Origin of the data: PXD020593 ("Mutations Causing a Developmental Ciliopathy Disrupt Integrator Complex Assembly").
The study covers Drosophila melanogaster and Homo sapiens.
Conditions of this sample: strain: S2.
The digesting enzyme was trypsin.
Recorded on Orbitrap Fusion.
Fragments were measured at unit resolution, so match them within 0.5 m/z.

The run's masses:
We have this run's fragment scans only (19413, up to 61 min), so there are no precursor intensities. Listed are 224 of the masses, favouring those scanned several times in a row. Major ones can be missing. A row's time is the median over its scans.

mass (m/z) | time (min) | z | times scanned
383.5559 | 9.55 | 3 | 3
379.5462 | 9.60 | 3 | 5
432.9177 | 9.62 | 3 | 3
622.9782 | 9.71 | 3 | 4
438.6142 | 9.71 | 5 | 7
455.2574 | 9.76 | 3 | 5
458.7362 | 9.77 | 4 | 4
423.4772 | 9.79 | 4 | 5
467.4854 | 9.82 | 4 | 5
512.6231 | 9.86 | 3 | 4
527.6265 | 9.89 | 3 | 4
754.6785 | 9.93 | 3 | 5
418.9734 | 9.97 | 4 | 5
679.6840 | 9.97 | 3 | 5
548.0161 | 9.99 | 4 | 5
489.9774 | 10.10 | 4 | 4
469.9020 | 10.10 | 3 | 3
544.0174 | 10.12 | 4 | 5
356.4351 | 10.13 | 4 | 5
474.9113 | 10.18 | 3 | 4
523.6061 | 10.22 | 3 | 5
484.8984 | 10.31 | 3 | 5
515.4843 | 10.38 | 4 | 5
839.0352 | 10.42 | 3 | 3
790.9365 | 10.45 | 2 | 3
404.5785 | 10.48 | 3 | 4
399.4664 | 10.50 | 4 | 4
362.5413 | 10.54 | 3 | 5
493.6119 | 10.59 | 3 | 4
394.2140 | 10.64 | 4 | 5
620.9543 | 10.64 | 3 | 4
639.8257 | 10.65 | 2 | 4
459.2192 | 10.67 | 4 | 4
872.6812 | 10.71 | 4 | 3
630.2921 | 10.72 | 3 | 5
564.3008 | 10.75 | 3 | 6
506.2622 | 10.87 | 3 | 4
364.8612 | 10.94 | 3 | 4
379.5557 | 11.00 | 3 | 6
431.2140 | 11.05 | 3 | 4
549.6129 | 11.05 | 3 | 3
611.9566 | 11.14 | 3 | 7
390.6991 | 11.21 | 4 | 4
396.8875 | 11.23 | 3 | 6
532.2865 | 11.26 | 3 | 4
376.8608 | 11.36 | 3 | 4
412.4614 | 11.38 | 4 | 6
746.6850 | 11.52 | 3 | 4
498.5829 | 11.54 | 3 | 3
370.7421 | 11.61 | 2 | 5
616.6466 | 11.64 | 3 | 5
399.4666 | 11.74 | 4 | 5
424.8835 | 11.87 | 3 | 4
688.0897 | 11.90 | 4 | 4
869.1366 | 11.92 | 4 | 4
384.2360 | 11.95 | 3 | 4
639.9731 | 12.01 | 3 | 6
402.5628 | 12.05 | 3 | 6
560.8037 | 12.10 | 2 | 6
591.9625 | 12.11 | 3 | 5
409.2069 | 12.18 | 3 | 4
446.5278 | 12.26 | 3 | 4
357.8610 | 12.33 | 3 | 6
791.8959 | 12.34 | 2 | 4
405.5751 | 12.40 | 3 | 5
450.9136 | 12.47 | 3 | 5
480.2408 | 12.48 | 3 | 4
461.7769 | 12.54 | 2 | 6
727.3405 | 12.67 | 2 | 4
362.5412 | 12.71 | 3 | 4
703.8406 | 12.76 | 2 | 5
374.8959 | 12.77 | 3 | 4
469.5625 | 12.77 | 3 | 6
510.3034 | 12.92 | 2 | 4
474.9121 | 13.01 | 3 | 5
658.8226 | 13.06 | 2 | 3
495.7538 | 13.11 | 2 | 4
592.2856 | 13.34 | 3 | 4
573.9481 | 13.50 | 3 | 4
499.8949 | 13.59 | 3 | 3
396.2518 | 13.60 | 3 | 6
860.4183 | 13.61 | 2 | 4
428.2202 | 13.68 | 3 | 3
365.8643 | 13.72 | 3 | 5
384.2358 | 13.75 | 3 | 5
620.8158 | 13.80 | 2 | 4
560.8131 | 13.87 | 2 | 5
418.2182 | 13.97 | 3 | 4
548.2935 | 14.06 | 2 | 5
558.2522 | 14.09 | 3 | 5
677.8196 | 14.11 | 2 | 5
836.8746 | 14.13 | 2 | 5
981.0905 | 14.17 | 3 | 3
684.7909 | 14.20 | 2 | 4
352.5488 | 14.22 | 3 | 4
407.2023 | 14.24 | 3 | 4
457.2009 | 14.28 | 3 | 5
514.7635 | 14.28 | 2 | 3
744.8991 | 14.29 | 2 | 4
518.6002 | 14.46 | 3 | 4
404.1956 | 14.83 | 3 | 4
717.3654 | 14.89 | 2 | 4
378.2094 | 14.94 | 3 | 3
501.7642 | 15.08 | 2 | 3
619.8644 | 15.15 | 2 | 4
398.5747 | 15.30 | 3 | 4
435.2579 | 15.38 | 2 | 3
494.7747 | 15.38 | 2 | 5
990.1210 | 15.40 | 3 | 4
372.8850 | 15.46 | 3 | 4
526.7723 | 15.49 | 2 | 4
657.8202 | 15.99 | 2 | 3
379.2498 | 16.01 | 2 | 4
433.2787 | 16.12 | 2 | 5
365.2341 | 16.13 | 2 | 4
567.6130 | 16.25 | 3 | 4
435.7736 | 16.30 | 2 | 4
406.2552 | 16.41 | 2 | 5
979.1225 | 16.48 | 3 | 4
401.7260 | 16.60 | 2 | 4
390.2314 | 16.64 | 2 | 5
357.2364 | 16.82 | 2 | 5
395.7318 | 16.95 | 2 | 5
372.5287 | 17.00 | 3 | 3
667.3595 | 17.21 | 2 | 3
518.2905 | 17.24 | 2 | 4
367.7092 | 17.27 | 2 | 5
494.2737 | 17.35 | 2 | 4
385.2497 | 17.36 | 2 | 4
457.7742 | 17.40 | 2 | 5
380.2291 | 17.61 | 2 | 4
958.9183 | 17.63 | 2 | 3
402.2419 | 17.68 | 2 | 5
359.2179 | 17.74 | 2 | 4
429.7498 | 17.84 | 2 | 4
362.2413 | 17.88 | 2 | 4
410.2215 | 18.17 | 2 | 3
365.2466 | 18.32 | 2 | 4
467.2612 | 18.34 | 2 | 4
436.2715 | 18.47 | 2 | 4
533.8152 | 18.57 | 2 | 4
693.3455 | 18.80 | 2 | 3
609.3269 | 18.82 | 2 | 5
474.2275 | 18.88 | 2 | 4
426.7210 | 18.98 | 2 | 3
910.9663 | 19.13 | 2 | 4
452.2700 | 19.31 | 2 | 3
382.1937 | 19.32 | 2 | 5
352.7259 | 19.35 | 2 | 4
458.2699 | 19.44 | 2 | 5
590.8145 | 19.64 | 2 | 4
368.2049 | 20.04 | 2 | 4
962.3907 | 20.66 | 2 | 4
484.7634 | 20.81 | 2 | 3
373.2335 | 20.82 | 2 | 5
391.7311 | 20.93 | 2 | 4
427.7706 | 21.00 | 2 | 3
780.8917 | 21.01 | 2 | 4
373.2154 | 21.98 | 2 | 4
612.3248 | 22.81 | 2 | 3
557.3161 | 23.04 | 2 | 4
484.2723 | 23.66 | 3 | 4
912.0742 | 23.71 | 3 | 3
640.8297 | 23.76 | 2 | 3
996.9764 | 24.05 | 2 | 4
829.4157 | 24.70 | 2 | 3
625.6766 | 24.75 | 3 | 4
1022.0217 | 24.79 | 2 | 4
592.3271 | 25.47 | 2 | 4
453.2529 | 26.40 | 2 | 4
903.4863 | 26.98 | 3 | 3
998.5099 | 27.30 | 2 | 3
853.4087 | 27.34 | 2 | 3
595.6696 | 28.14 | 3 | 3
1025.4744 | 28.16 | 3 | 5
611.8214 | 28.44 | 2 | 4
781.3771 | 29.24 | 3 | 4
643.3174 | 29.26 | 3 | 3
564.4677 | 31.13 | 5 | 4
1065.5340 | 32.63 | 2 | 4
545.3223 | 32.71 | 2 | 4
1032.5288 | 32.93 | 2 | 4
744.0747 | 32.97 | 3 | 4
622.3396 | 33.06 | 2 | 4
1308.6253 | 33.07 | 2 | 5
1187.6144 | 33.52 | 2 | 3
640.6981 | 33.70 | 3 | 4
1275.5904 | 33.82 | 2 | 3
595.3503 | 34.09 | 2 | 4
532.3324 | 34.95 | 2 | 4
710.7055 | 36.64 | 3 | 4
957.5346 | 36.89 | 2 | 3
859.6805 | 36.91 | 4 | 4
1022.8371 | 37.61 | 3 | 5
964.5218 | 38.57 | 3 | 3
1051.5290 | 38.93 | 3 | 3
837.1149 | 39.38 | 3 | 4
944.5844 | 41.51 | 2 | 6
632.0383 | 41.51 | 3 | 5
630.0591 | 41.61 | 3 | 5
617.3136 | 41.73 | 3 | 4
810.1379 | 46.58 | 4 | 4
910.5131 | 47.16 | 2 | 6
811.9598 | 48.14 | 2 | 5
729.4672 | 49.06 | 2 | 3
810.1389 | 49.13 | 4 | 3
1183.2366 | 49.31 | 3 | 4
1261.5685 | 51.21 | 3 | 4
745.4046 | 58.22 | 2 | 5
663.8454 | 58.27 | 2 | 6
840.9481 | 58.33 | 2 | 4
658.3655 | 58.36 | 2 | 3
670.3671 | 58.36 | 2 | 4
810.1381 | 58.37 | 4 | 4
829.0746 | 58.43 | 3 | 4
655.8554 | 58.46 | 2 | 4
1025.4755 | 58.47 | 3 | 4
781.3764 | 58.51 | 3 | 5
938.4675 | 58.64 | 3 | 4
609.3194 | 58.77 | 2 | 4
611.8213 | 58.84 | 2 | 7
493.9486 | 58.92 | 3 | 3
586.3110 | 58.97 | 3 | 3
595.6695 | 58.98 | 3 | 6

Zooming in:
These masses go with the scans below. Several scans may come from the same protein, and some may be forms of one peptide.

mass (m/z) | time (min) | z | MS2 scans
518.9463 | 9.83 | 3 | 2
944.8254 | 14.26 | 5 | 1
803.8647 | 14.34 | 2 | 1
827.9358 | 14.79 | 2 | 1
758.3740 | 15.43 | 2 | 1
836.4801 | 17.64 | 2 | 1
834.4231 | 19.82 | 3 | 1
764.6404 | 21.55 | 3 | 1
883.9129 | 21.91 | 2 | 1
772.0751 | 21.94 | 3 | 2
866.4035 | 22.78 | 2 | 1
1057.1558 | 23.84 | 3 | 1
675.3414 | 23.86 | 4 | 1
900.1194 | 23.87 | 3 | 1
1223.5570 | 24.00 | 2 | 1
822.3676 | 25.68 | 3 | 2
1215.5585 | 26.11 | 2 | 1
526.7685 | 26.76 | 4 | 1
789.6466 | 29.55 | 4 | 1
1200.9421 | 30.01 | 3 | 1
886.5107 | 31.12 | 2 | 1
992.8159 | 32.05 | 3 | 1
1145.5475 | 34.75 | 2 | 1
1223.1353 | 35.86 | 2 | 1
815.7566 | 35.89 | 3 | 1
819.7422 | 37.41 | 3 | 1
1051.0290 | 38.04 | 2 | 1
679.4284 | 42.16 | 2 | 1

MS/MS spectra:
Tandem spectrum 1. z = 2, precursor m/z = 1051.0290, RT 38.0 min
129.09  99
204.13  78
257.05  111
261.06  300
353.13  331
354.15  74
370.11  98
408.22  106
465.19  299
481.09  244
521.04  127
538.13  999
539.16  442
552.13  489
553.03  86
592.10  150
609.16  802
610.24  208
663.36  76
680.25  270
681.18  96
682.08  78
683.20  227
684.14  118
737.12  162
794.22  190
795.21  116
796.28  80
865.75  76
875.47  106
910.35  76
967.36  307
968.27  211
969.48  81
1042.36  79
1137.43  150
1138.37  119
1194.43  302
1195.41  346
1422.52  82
Sequence: [Gln->pyro-Glu]-QLQQGAAGGLGGLGNLMSGFGGK - confident, 99%
Ion assignments:
  538.13 b(5)+
  609.16 b(6)+
  552.13 y(6)+
  539.16 b(5)+ 13C
  353.13 b(3)+
  967.36 y(10)+
  1194.43 y(13)+
  261.06 y(3)+
  465.19 y(5)+
  680.25 b(7)+
  481.09 b(4)+
  683.20 y(7)+
  968.27 y(10)+ 13C
  610.24 b(6)+ 13C
  794.22 b(9)+
  737.12 b(8)+
  1137.43 y(12)+
  592.10 b(6)-NH3+
  521.04 b(5)-NH3+
  1138.37 y(12)+ 13C
  684.14 y(7)+ 13C
  795.21 b(9)+ 13C
  408.22 y(4)+
  129.09 y(1)-H2O+
  681.18 b(7)+ 13C
  553.03 y(6)+ 13C
  796.28 y(8)+
  204.13 y(2)+
  865.75 y(20)-H2O++
  910.35 y(9)+
  663.36 b(7)-NH3+
  354.15 b(3)+ 13C

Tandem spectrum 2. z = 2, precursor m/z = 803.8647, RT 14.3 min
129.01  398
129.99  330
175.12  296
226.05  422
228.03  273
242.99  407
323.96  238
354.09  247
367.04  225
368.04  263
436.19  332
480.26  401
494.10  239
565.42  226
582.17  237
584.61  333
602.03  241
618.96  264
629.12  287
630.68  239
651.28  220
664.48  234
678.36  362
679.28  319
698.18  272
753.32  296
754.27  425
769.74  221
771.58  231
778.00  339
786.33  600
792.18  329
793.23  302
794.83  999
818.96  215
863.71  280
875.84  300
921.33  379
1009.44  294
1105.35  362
Sequence: QNQNNSELNENFR - confident, 99%
Ion assignments:
  794.83 p-H2O++
  226.05 b(2)-NH3+
  242.99 b(2)+
  921.33 y(7)+
  436.19 y(3)+
  792.18 y(6)+
  175.12 y(1)+
  618.96 y(10)++
  354.09 b(3)-NH3+
  582.17 b(5)-NH3+
  565.42 y(4)+

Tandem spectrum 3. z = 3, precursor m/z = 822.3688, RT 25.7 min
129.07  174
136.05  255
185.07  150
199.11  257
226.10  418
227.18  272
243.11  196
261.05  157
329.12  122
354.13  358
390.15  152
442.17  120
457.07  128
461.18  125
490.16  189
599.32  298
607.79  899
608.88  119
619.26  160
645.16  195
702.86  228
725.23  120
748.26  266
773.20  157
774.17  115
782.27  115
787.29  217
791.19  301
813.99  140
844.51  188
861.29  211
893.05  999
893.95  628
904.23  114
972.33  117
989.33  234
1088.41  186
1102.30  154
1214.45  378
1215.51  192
Sequence: QTEDMGELESMPQQLEETQNK - probable, 90%
Ion assignments:
  607.79 y(10)++
  1214.45 y(10)+
  791.19 b(7)+
  748.26 y(6)+
  989.33 y(8)+
  861.29 y(7)+
  243.11 y(2)-H2O+
  645.16 b(6)-NH3+
  1215.51 y(10)+ 13C
  490.16 y(4)+
  129.07 y(1)-H2O+
  619.26 y(5)+
  773.20 b(7)-H2O+
  261.05 y(2)+
  1102.30 b(10)-H2O+
  457.07 b(4)-NH3+
  972.33 y(8)-NH3+
  904.23 b(8)+

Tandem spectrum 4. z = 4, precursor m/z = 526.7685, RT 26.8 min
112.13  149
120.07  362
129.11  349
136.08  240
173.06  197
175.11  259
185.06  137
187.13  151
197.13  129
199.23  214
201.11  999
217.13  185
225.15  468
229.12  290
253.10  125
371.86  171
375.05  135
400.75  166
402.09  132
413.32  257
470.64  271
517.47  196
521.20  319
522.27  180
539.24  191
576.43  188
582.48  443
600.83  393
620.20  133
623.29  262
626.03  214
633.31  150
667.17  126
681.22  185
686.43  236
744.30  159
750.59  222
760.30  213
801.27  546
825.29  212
Sequence: DIMPFKGDPETLHTFISR - confident, 99%
Ion assignments:
  201.11 a(2)+
  582.48 y(15)+++
  600.83 y(10)++
  120.07 F immonium
  229.12 b(2)+
  623.29 y(5)+
  175.11 y(1)+
  760.30 y(6)+
  375.05 y(3)+

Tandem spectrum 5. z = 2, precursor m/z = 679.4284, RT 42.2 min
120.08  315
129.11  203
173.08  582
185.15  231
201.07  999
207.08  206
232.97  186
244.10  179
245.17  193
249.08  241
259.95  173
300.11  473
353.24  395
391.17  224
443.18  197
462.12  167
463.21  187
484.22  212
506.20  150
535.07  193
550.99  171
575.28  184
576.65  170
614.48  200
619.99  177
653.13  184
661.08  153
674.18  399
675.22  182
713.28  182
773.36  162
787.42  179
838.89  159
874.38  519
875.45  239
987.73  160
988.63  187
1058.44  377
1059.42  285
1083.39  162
Sequence: SLVALSLVLAMLK - confident, 99%
Ion assignments:
  201.07 b(2)+
  173.08 a(2)+
  874.38 y(8)+
  300.11 b(3)+
  674.18 y(6)+
  353.24 b(4)-H2O+
  1058.44 y(10)+
  1059.42 y(10)+ 13C
  875.45 y(8)+ 13C
  391.17 y(3)+
  484.22 b(5)+
  129.11 y(1)-H2O+
  575.28 y(5)+
  675.22 y(6)+ 13C
  787.42 y(7)+
  462.12 y(4)+

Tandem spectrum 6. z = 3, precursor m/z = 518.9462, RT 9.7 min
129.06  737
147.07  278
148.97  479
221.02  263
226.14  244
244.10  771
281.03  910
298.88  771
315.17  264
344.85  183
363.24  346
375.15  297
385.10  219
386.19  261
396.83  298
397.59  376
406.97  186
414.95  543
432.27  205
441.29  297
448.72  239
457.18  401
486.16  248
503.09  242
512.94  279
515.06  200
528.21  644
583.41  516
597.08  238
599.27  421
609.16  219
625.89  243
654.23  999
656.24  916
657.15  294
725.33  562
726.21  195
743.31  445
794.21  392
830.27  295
Sequence: KPAGTGAAASSGAAAAAPK - confident, 99%
Ion assignments:
  654.23 b(8)+
  656.24 y(8)+
  244.10 y(2)+
  129.06 y(1)-H2O+
  528.21 y(6)+
  725.33 b(9)+
  148.97 b(3)++
  743.31 y(9)+
  599.27 y(7)+
  457.18 y(5)+
  397.59 b(10)-H2O++
  363.24 b(9)++
  441.29 b(11)-H2O++
  830.27 y(10)+
  657.15 y(8)+ 13C
  512.94 p-H2O+++
  147.07 y(1)+
  315.17 y(3)+
  386.19 y(4)+
  226.14 b(2)+
  726.21 b(9)+ 13C
  406.97 b(10)++ or y(10)-H2O++

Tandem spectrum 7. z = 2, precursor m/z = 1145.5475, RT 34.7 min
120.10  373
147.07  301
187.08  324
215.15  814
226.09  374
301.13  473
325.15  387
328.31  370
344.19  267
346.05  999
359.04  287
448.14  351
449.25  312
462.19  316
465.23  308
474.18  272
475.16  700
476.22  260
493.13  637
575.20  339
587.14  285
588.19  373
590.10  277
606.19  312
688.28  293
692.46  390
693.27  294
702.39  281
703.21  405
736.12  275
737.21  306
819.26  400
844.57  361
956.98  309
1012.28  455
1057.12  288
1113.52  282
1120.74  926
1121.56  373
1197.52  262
Sequence: TLMFINVSPFQDC[Carbamidomethyl]FQESVK - confident, 99%
Ion assignments:
  346.05 b(3)+
  215.15 b(2)+
  475.16 b(4)-H2O+
  493.13 b(4)+
  1012.28 y(8)+
  703.21 b(6)-NH3+
  819.26 b(7)+
  120.10 F immonium
  588.19 b(5)-H2O+
  187.08 a(2)+
  462.19 y(4)+
  606.19 b(5)+
  737.21 y(6)+
  147.07 y(1)+
  702.39 b(6)-H2O+
  590.10 y(5)+
  736.12 y(12)++
  476.22 b(4)-H2O+ 13C

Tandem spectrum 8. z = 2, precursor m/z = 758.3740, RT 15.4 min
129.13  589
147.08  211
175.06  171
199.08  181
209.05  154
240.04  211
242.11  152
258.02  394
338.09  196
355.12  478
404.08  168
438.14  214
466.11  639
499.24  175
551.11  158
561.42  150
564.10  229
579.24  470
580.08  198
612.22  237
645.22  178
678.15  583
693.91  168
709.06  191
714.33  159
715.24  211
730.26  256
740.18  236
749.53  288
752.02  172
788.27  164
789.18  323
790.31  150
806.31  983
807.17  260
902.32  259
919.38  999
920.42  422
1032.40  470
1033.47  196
Sequence: EPEQLLQNNSTSR - confident, 99%
Ion assignments:
  919.38 y(8)+
  806.31 y(7)+
  466.11 b(4)-H2O+
  678.15 y(6)+
  579.24 b(5)-H2O+
  1032.40 y(9)+
  920.42 y(8)+ 13C
  749.53 p-H2O++
  807.17 y(7)+ 13C
  902.32 y(8)-NH3+
  564.10 y(5)+
  1033.47 y(9)+ 13C
  338.09 b(3)-H2O+
  199.08 a(2)+
  645.22 y(11)++
  175.06 y(1)+
  693.91 y(12)++
  788.27 y(7)-H2O+
  209.05 b(2)-H2O+

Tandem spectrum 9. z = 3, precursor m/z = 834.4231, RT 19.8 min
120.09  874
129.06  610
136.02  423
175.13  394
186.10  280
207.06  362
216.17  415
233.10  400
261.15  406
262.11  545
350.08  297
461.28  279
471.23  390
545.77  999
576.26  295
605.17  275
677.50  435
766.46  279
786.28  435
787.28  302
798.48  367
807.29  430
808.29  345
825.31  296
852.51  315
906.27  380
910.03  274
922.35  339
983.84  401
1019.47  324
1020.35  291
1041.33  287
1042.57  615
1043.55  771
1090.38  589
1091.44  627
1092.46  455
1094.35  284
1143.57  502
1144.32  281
Sequence: unassigned

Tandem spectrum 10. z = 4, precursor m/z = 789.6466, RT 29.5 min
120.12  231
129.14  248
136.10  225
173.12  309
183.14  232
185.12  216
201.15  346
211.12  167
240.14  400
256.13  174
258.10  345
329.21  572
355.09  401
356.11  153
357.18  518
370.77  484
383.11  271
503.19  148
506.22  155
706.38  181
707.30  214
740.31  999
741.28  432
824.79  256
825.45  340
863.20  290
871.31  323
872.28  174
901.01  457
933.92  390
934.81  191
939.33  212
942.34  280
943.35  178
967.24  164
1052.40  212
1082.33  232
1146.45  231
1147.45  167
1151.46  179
Sequence: VTGVVLDSGDGVTHAVPIYEGFAMPHSIMR - probable, 90%
Ion assignments:
  740.31 y(6)+
  357.18 b(4)+
  370.77 y(6)++
  901.01 y(25)+++ or y(16)-H2O++
  741.28 y(6)+ 13C
  240.14 b(3)-H2O+
  933.92 y(26)+++
  201.15 b(2)+
  258.10 b(3)+
  871.31 y(7)+
  173.12 a(2)+
  863.20 y(24)+++
  942.34 y(8)+
  824.79 y(14)++ or y(23)+++
  183.14 b(2)-H2O+
  1146.45 y(10)+
  120.12 F immonium
  136.10 Y immonium
  872.28 y(7)+ 13C
  1147.45 y(10)+ 13C
  506.22 y(4)+

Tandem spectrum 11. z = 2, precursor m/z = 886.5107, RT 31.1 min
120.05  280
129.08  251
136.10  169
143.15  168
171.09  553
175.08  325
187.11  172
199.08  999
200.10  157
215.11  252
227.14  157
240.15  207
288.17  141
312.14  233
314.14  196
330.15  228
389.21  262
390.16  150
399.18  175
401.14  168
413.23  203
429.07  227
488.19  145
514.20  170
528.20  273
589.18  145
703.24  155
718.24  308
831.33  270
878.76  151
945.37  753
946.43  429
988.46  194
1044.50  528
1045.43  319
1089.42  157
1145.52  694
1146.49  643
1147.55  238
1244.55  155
Sequence: VVITDVTVNLETVTIR - confident, 99%
Ion assignments:
  199.08 b(2)+
  945.37 y(8)+
  1145.52 y(10)+
  171.09 a(2)+
  1044.50 y(9)+
  946.43 y(8)+ 13C
  175.08 y(1)+
  1045.43 y(9)+ 13C
  718.24 y(6)+
  528.20 b(5)+
  831.33 y(7)+
  389.21 y(3)+
  312.14 b(3)+
  413.23 b(4)+
  1244.55 y(11)+
  488.19 y(4)+
  589.18 y(5)+
  288.17 y(2)+

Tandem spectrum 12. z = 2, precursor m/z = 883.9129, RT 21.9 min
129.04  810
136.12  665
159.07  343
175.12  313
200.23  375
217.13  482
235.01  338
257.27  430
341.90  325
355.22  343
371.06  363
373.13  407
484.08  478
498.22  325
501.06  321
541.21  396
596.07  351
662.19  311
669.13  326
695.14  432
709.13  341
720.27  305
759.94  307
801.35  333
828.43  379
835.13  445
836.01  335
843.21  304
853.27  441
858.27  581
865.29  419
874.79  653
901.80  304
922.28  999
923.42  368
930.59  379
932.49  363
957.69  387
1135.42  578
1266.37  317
Sequence: MLQQMGGVGGIQNM[Oxidation]MR - possible, 50% or MLQQMGGVGGIQNMM[Oxidation]R - possible, 40%
Ion assignments (top candidate):
  922.28 y(8)+
  874.79 p-H2O++
  1135.42 y(11)+
  217.13 a(2)+
  484.08 b(4)-NH3+
  695.14 y(5)+
  865.29 y(7)+
  373.13 b(3)+
  923.42 y(8)+ 13C
  501.06 b(4)+
  1266.37 y(12)+
  175.12 y(1)+

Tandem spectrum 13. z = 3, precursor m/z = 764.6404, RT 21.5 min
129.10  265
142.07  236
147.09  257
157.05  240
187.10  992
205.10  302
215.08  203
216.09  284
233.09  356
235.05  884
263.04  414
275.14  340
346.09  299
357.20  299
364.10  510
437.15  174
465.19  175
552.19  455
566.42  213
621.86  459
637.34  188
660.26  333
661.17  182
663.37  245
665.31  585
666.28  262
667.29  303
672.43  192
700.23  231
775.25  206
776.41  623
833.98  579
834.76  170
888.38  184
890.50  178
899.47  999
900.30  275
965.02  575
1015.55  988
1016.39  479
Sequence: MMTMMDSMSDNELDNRDGAK - confident, 99%
Ion assignments:
  899.47 y(16)++
  1015.55 y(18)++
  235.05 a(2)+
  776.41 y(14)++
  833.98 y(15)++
  965.02 y(17)++
  364.10 b(3)+
  263.04 b(2)+
  275.14 y(3)+
  660.26 y(6)+
  667.29 y(12)++
  346.09 b(3)-H2O+
  129.10 y(1)-H2O+
  147.09 y(1)+
  566.42 y(10)++
  775.25 y(7)+
  888.38 y(8)+
  661.17 y(6)+ 13C
  890.50 y(16)-H2O++

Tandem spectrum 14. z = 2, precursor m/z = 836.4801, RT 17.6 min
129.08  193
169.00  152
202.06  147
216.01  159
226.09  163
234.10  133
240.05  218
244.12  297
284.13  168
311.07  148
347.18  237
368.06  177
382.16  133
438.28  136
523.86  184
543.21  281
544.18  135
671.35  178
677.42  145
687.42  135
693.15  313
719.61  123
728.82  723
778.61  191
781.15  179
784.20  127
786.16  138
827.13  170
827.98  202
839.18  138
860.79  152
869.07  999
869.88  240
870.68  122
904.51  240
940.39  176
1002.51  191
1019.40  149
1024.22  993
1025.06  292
Sequence: SQPIVQHVQLVAQPK - possible, 60%
Ion assignments:
  728.82 y(13)++
  244.12 y(2)+
  129.08 y(1)-H2O+
  1002.51 y(9)-NH3+
  226.09 y(2)-H2O+
  216.01 b(2)+
  1019.40 y(9)+

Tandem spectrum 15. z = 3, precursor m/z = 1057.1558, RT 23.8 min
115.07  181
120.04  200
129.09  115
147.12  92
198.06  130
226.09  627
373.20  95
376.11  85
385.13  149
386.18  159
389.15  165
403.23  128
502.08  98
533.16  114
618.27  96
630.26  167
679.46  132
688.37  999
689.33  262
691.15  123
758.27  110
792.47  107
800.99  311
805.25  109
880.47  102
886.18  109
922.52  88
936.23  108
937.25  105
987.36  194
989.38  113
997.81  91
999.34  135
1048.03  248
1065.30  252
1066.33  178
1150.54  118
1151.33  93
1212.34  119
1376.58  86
Sequence: REEFENMEFIDEPQPQYTQQQVQQK - confident, 99%
Ion assignments:
  688.37 y(11)++
  800.99 y(13)++
  1065.30 b(8)+
  120.04 F immonium
  987.36 y(8)+
  1066.33 b(8)+ 13C
  630.26 y(5)+
  386.18 y(3)-NH3+
  385.13 y(3)-H2O+
  403.23 b(6)++ or y(3)+
  691.15 b(5)+
  1212.34 b(9)+
  1150.54 y(9)+
  533.16 b(8)++
  758.27 y(6)+
  805.25 b(6)+
  936.23 b(7)+
  502.08 y(4)+
  147.12 y(1)+

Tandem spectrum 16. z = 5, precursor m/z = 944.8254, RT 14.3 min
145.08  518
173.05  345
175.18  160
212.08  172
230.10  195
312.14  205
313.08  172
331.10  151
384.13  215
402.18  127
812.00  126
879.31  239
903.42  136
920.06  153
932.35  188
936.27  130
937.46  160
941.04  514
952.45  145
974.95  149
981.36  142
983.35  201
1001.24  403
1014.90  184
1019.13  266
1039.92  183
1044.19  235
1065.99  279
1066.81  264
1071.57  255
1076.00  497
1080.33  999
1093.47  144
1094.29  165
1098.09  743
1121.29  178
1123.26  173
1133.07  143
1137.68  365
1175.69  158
Sequence: no peptide assigned

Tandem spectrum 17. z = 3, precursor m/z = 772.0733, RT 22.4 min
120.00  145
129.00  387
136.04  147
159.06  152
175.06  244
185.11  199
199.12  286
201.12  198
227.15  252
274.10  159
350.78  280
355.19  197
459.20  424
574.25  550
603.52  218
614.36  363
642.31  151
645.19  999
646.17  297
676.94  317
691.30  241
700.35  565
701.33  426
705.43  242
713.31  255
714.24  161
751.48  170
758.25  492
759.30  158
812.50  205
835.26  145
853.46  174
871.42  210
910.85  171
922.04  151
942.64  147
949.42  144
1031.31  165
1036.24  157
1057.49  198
Sequence: IIQSEKPTASVEC[Carbamidomethyl]LIAN[Deamidated]GVQR - probable, 90%
Ion assignments:
  645.19 y(6)+
  700.35 y(13)-H2O++
  574.25 y(5)+
  758.25 y(7)+
  459.20 y(4)+
  646.17 y(6)+ 13C
  199.12 a(2)+
  713.31 b(13)-H2O++
  227.15 b(2)+
  175.06 y(1)+
  871.42 y(8)+
  355.19 b(3)+
  853.46 y(8)-H2O+
  759.30 y(7)+ 13C
  642.31 b(12)++
  835.26 b(15)++

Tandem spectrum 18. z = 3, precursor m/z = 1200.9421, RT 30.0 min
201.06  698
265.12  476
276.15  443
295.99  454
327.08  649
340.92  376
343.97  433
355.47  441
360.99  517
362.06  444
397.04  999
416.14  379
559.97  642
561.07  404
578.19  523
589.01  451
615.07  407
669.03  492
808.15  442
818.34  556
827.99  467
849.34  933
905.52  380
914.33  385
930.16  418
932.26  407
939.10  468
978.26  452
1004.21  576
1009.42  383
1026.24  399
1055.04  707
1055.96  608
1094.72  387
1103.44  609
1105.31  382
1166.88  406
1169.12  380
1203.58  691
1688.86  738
Sequence: not identified

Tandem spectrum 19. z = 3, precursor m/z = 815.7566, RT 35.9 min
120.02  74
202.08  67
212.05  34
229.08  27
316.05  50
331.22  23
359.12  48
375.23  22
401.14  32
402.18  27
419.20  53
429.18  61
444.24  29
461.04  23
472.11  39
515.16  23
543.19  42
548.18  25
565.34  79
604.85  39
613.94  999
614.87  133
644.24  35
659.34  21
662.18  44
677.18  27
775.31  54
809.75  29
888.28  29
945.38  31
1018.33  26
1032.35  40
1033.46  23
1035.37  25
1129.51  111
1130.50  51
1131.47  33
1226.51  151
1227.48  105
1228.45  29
Sequence: SNNIFTPNFLAPPSGIINEPFR - confident, 99%
Ion assignments:
  613.94 y(11)++
  1226.51 y(11)+
  1129.51 y(10)+
  1227.48 y(11)+ 13C
  565.34 y(10)++
  120.02 F immonium
  202.08 b(2)+
  429.18 b(4)+
  775.31 y(6)+
  419.20 y(3)+
  316.05 b(3)+
  662.18 y(5)+
  1032.35 y(9)+
  604.85 y(11)-H2O++
  644.24 y(5)-H2O+
  945.38 y(8)+
  809.75 p-H2O+++
  677.18 b(6)+
  1018.33 b(9)-NH3+
  1035.37 b(9)+
  548.18 y(4)+
  1033.46 y(9)+ 13C

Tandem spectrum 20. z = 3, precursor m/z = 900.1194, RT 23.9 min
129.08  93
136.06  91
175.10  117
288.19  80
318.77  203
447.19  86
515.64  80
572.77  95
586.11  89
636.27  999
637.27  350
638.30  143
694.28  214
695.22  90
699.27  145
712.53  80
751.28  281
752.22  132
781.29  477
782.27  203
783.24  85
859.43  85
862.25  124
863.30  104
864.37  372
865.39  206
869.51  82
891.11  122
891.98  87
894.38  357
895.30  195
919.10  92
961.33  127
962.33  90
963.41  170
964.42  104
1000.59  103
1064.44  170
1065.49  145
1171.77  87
Sequence: NNKNDIYVSNITEETVLDPNHLR - confident, 99%
Ion assignments:
  636.27 y(5)+
  781.29 y(20)+++
  864.37 y(7)+
  894.38 p-H2O+++
  637.27 y(5)+ 13C
  751.28 y(6)+
  865.39 y(7)+ 13C
  318.77 y(5)++
  1064.44 y(9)+
  963.41 y(8)+
  1065.49 y(9)+ 13C
  699.27 b(6)+
  752.22 y(6)+ 13C
  961.33 b(8)+
  862.25 b(7)+ or y(22)+++
  175.10 y(1)+
  964.42 y(8)+ 13C
  1000.59 y(17)++
  919.10 y(16)++
  136.06 Y immonium
  962.33 b(8)+ 13C
  586.11 b(5)+
  1171.77 y(20)++
  859.43 b(15)-H2O++
  869.51 y(15)++
  712.53 y(12)++
  288.19 y(2)+
  515.64 b(9)-H2O++

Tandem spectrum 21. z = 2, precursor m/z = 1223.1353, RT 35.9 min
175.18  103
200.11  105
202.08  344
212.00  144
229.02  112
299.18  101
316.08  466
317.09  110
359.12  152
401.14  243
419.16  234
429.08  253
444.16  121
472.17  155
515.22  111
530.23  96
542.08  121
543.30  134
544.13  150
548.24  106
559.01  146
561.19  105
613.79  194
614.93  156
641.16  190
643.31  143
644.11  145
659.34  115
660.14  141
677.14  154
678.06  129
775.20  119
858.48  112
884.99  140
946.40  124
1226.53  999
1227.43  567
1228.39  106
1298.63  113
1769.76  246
Same neutral mass as scan 19, at another charge and at about the same time. The peaks in common include scan 19's b(3)+, b(4)+, b(6)+, y(3)+, y(4)+, y(6)+, y(11)+ and y(11)++.
Sequence: SNNIFTPNFLAPPSGIINEPFR - probable, 90%
Ion assignments:
  1226.53 y(11)+
  1227.43 y(11)+ 13C
  316.08 b(3)+
  202.08 b(2)+
  429.08 b(4)+
  401.14 a(4)+ or y(3)-H2O+
  419.16 y(3)+
  613.79 y(11)++
  677.14 b(6)+
  660.14 b(6)-NH3+
  884.99 y(16)++
  775.20 y(6)+
  659.34 b(6)-H2O+
  1298.63 b(12)-H2O+
  548.24 y(4)+
  175.18 y(1)+
  530.23 y(4)-H2O+

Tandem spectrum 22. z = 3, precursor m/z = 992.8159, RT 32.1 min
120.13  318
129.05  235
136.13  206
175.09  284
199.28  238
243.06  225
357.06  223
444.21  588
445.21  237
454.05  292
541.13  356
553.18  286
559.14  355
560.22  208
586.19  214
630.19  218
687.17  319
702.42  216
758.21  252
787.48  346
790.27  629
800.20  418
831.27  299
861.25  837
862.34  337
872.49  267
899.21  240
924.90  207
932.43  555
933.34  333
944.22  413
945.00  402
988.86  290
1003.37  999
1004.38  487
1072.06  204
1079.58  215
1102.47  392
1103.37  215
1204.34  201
Sequence: IEEDSLITC[Carbamidomethyl]AALSPDGTTVAAAC[Carbamidomethyl]ADGLVR - confident, 99%
Ion assignments:
  1003.37 y(10)+
  861.25 y(8)+
  790.27 y(7)+
  444.21 y(4)+
  932.43 y(9)+
  1004.38 y(10)+ 13C
  800.20 b(7)+
  1102.47 y(11)+
  559.14 y(5)+
  787.48 y(16)++
  862.34 y(8)+ 13C
  933.34 y(9)+ 13C
  687.17 b(6)+
  831.27 y(17)++
  175.09 y(1)+
  445.21 y(4)+ 13C
  243.06 b(2)+
  630.19 y(6)+
  702.42 b(13)++
  1103.37 y(11)+ 13C

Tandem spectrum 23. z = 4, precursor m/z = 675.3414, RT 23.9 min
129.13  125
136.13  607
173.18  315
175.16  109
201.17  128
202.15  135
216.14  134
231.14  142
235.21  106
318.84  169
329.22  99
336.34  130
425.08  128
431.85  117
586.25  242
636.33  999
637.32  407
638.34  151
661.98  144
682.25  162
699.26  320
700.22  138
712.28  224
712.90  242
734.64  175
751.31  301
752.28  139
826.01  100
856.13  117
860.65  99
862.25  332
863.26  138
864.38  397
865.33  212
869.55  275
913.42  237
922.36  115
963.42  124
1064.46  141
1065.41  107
Same neutral mass as scan 20, in a different charge state and at about the same time. Recurring here: scan 20's y(5)+, y(5)++, y(6)+, y(7)+, y(8)+, y(9)+, y(12)++ and y(15)++.
Sequence: NNKNDIYVSNITEETVLDPNHLR - confident, 99%
Ion assignments:
  636.33 y(5)+
  136.13 Y immonium
  637.32 y(5)+ 13C
  864.38 y(7)+
  862.25 b(7)+ or y(22)+++
  699.26 b(6)+
  751.31 y(6)+
  869.55 y(15)++
  586.25 b(5)+
  712.28 y(12)++
  865.33 y(7)+ 13C
  318.84 y(5)++
  682.25 b(6)-NH3+
  661.98 y(11)++
  1064.46 y(9)+
  752.28 y(6)+ 13C
  700.22 b(6)+ 13C
  425.08 y(3)+
  963.42 y(8)+
  431.85 b(7)++
  175.16 y(1)+
  1065.41 y(9)+ 13C
  826.01 y(14)++

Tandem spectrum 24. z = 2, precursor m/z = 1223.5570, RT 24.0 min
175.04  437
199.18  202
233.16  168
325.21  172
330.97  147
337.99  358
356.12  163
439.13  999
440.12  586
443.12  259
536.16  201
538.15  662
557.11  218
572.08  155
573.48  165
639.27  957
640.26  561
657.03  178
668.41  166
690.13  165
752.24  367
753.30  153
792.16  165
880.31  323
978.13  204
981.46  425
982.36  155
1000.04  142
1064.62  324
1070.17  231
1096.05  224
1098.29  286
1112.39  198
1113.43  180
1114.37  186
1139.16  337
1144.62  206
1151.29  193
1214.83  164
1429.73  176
Sequence: LIEAEDNM[Oxidation]NC[Carbamidomethyl]QMTQITVTYR - probable, 90% or LIEAEDNMNC[Carbamidomethyl]QM[Oxidation]TQITVTYR - unlikely, 10%
Ion assignments (top candidate):
  439.13 y(3)+
  639.27 y(5)+
  538.15 y(4)+
  175.04 y(1)+
  981.46 y(8)+
  752.24 y(6)+
  337.99 y(2)+
  880.31 y(7)+
  199.18 a(2)+
  1112.39 y(9)+
  356.12 b(3)+
  982.36 y(8)+ 13C
  753.30 y(6)+ 13C

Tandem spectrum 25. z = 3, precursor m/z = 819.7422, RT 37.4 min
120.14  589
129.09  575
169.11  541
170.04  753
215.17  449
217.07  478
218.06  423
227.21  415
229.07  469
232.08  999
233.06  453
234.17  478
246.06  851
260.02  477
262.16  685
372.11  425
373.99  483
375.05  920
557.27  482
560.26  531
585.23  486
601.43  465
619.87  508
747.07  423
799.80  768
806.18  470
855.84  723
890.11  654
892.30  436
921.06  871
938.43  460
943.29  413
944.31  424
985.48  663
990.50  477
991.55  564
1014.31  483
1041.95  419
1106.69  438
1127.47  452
Sequence: NMEIEEIAVTTVLAHMANIDSR - confident, 99%
Ion assignments:
  375.05 b(3)+
  921.06 y(17)++
  246.06 b(2)+
  799.80 y(15)++
  262.16 y(2)+
  985.48 y(18)++
  1014.31 y(9)+
  806.18 y(7)+
  1127.47 y(10)+
  1106.69 y(20)++
  892.30 b(16)++
  1041.95 y(19)++
  943.29 y(8)+

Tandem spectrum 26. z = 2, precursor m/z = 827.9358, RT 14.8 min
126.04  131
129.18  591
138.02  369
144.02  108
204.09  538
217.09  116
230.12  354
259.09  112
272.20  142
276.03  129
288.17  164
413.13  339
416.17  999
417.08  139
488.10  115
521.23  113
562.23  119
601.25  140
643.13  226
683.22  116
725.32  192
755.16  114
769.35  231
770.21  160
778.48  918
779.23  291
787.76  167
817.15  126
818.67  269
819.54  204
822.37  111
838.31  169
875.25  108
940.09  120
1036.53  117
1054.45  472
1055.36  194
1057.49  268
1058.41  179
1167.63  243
Sequence: TKEELSELQAIHEK - confident, 99%
Ion assignments:
  129.18 y(1)-H2O+
  1054.45 y(9)+
  230.12 b(2)+
  413.13 y(3)+
  818.67 p-H2O++
  1167.63 y(10)+
  1055.36 y(9)+ 13C
  725.32 y(6)+
  838.31 y(7)+
  601.25 b(5)+
  276.03 y(2)+
  1036.53 y(9)-H2O+
  488.10 b(4)+
  259.09 y(2)-NH3+

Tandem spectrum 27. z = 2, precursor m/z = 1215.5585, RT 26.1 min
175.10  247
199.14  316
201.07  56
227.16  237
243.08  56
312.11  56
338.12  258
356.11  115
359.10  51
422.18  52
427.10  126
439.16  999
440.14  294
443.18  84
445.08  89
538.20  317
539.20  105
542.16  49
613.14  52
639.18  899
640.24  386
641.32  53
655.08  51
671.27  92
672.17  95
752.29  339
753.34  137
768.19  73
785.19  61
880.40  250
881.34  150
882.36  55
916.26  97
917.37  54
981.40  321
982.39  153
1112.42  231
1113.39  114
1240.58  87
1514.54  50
Against scan 24, this peptide measures about 16.00 Da lighter. Shared peaks include that scan's y(1)+, y(3)+, y(4)+, y(5)+, y(6)+, y(7)+, y(8)+ and y(9)+.
Sequence: LIEAEDNMNC[Carbamidomethyl]QMTQITVTYR - confident, 99%
Ion assignments:
  439.16 y(3)+
  639.18 y(5)+
  640.24 y(5)+ 13C
  752.29 y(6)+
  981.40 y(8)+
  538.20 y(4)+
  199.14 a(2)+
  440.14 y(3)+ 13C
  338.12 y(2)+ or b(3)-H2O+
  880.40 y(7)+
  175.10 y(1)+
  227.16 b(2)+
  1112.42 y(9)+
  982.39 y(8)+ 13C
  881.34 y(7)+ 13C
  753.34 y(6)+ 13C
  427.10 b(4)+
  356.11 b(3)+
  1113.39 y(9)+ 13C
  539.20 y(4)+ 13C
  916.26 b(8)+
  671.27 b(6)+
  1240.58 y(10)+
  768.19 b(7)-NH3+
  785.19 b(7)+
  917.37 b(8)+ 13C
  422.18 y(3)-NH3+
  1514.54 y(12)+

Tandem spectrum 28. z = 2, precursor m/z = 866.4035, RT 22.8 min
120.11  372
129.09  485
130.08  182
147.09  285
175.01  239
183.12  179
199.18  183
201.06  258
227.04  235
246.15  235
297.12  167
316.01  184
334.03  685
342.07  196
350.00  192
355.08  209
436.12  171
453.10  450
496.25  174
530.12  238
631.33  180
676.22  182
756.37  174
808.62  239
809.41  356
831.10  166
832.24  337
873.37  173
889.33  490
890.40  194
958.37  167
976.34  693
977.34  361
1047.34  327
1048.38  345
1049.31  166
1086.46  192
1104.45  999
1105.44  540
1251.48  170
Sequence: MSDFFGASGSNTGAGVVK - confident, 99%
Ion assignments:
  1104.45 y(13)+
  976.34 y(11)+
  334.03 b(3)+
  1105.44 y(13)+ 13C
  889.33 y(10)+
  129.09 y(1)-H2O+
  453.10 a(4)+
  120.11 F immonium
  977.34 y(11)+ 13C
  832.24 y(9)+
  1047.34 y(12)+
  147.09 y(1)+
  201.06 b(2)-H2O+
  530.12 y(6)+
  246.15 y(2)+
  890.40 y(10)+ 13C
  1086.46 y(13)-H2O+
  316.01 b(3)-H2O+
  631.33 y(7)+
  756.37 b(7)+
  436.12 y(10)-H2O++
  1251.48 y(14)+
  958.37 y(11)-H2O+

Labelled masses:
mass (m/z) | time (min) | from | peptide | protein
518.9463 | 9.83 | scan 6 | KPAGTGAAASSGAAAAAPK | ncd
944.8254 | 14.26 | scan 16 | no label | -
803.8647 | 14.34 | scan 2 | QNQNNSELNENFR | gag
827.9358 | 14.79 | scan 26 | TKEELSELQAIHEK | ncd
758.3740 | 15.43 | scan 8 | EPEQLLQNNSTSR | clone 2.45
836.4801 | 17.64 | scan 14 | SQPIVQHVQLVAQPK (uncertain) | Uncharacterized protein, isoform E (Q8IPA8), if the peptide is right
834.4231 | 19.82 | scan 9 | no label | -
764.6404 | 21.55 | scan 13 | MMTMMDSMSDNELDNRDGAK | Srp54k
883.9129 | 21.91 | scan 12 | MLQQMGGVGGIQNM[Oxidation]MR (site uncertain) | Srp54k
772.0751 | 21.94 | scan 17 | IIQSEKPTASVEC[Carbamidomethyl]LIAN[Deamidated]GVQR | clone 2.45
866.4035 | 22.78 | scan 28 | MSDFFGASGSNTGAGVVK | Taf7
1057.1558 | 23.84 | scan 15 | REEFENMEFIDEPQPQYTQQQVQQK | Taf7
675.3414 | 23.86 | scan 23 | NNKNDIYVSNITEETVLDPNHLR | ncd
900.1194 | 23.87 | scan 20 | NNKNDIYVSNITEETVLDPNHLR | ncd
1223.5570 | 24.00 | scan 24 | LIEAEDNM[Oxidation]NC[Carbamidomethyl]QMTQITVTYR (site uncertain) | SmD3
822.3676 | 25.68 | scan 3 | QTEDMGELESMPQQLEETQNK | ncd
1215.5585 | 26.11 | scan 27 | LIEAEDNMNC[Carbamidomethyl]QMTQITVTYR | SmD3
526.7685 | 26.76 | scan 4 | DIMPFKGDPETLHTFISR | gag
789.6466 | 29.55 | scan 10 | VTGVVLDSGDGVTHAVPIYEGFAMPHSIMR | Arp1
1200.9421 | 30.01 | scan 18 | no label | -
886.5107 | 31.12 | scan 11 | VVITDVTVNLETVTIR | Pc
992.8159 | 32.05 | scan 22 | IEEDSLITC[Carbamidomethyl]AALSPDGTTVAAAC[Carbamidomethyl]ADGLVR | Ge-1
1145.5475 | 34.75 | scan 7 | TLMFINVSPFQDC[Carbamidomethyl]FQESVK | ncd
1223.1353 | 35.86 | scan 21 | SNNIFTPNFLAPPSGIINEPFR | clone 2.45
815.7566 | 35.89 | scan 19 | SNNIFTPNFLAPPSGIINEPFR | clone 2.45
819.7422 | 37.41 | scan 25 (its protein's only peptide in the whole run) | NMEIEEIAVTTVLAHMANIDSR | polyprotein (rests on one peptide)
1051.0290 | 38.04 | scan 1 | [Gln->pyro-Glu]-QLQQGAAGGLGGLGNLMSGFGGK | Srp54k
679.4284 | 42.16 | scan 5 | SLVALSLVLAMLK | LD32453p (Q4QQB8)

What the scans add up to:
- Scans 1, 12 and 13: 3 peptides of Signal recognition particle 54 kDa protein (Srp54k, Q9V3D9). These scans cover residues 375-394 and 470-508 of its 508 residues.
- Scans 2 and 4: 2 peptides of Retrovirus-related Gag polyprotein from transposon 297 (gag, P20828). These scans cover residues 22-39 and 393-405 of its 414 residues.
- Scans 3, 6, 7, 20, 23 and 26: 5 peptides of Protein claret segregational (ncd, P20480). These scans cover residues 170-188, 216-236, 275-288, 507-529 and 641-659 of its 700 residues.
- Scans 8, 17, 19 and 21: 3 peptides of Large proline-rich protein BAG6 (clone 2.45, B7Z0D3). These scans cover residues 443-464, 763-775 and 1254-1274 of its 1346 residues.
- Scans 15 and 28: 2 peptides of Transcription initiation factor TFIID subunit 7 (Taf7, Q9VHY5). These scans cover residues 333-350 and 394-418 of its 479 residues.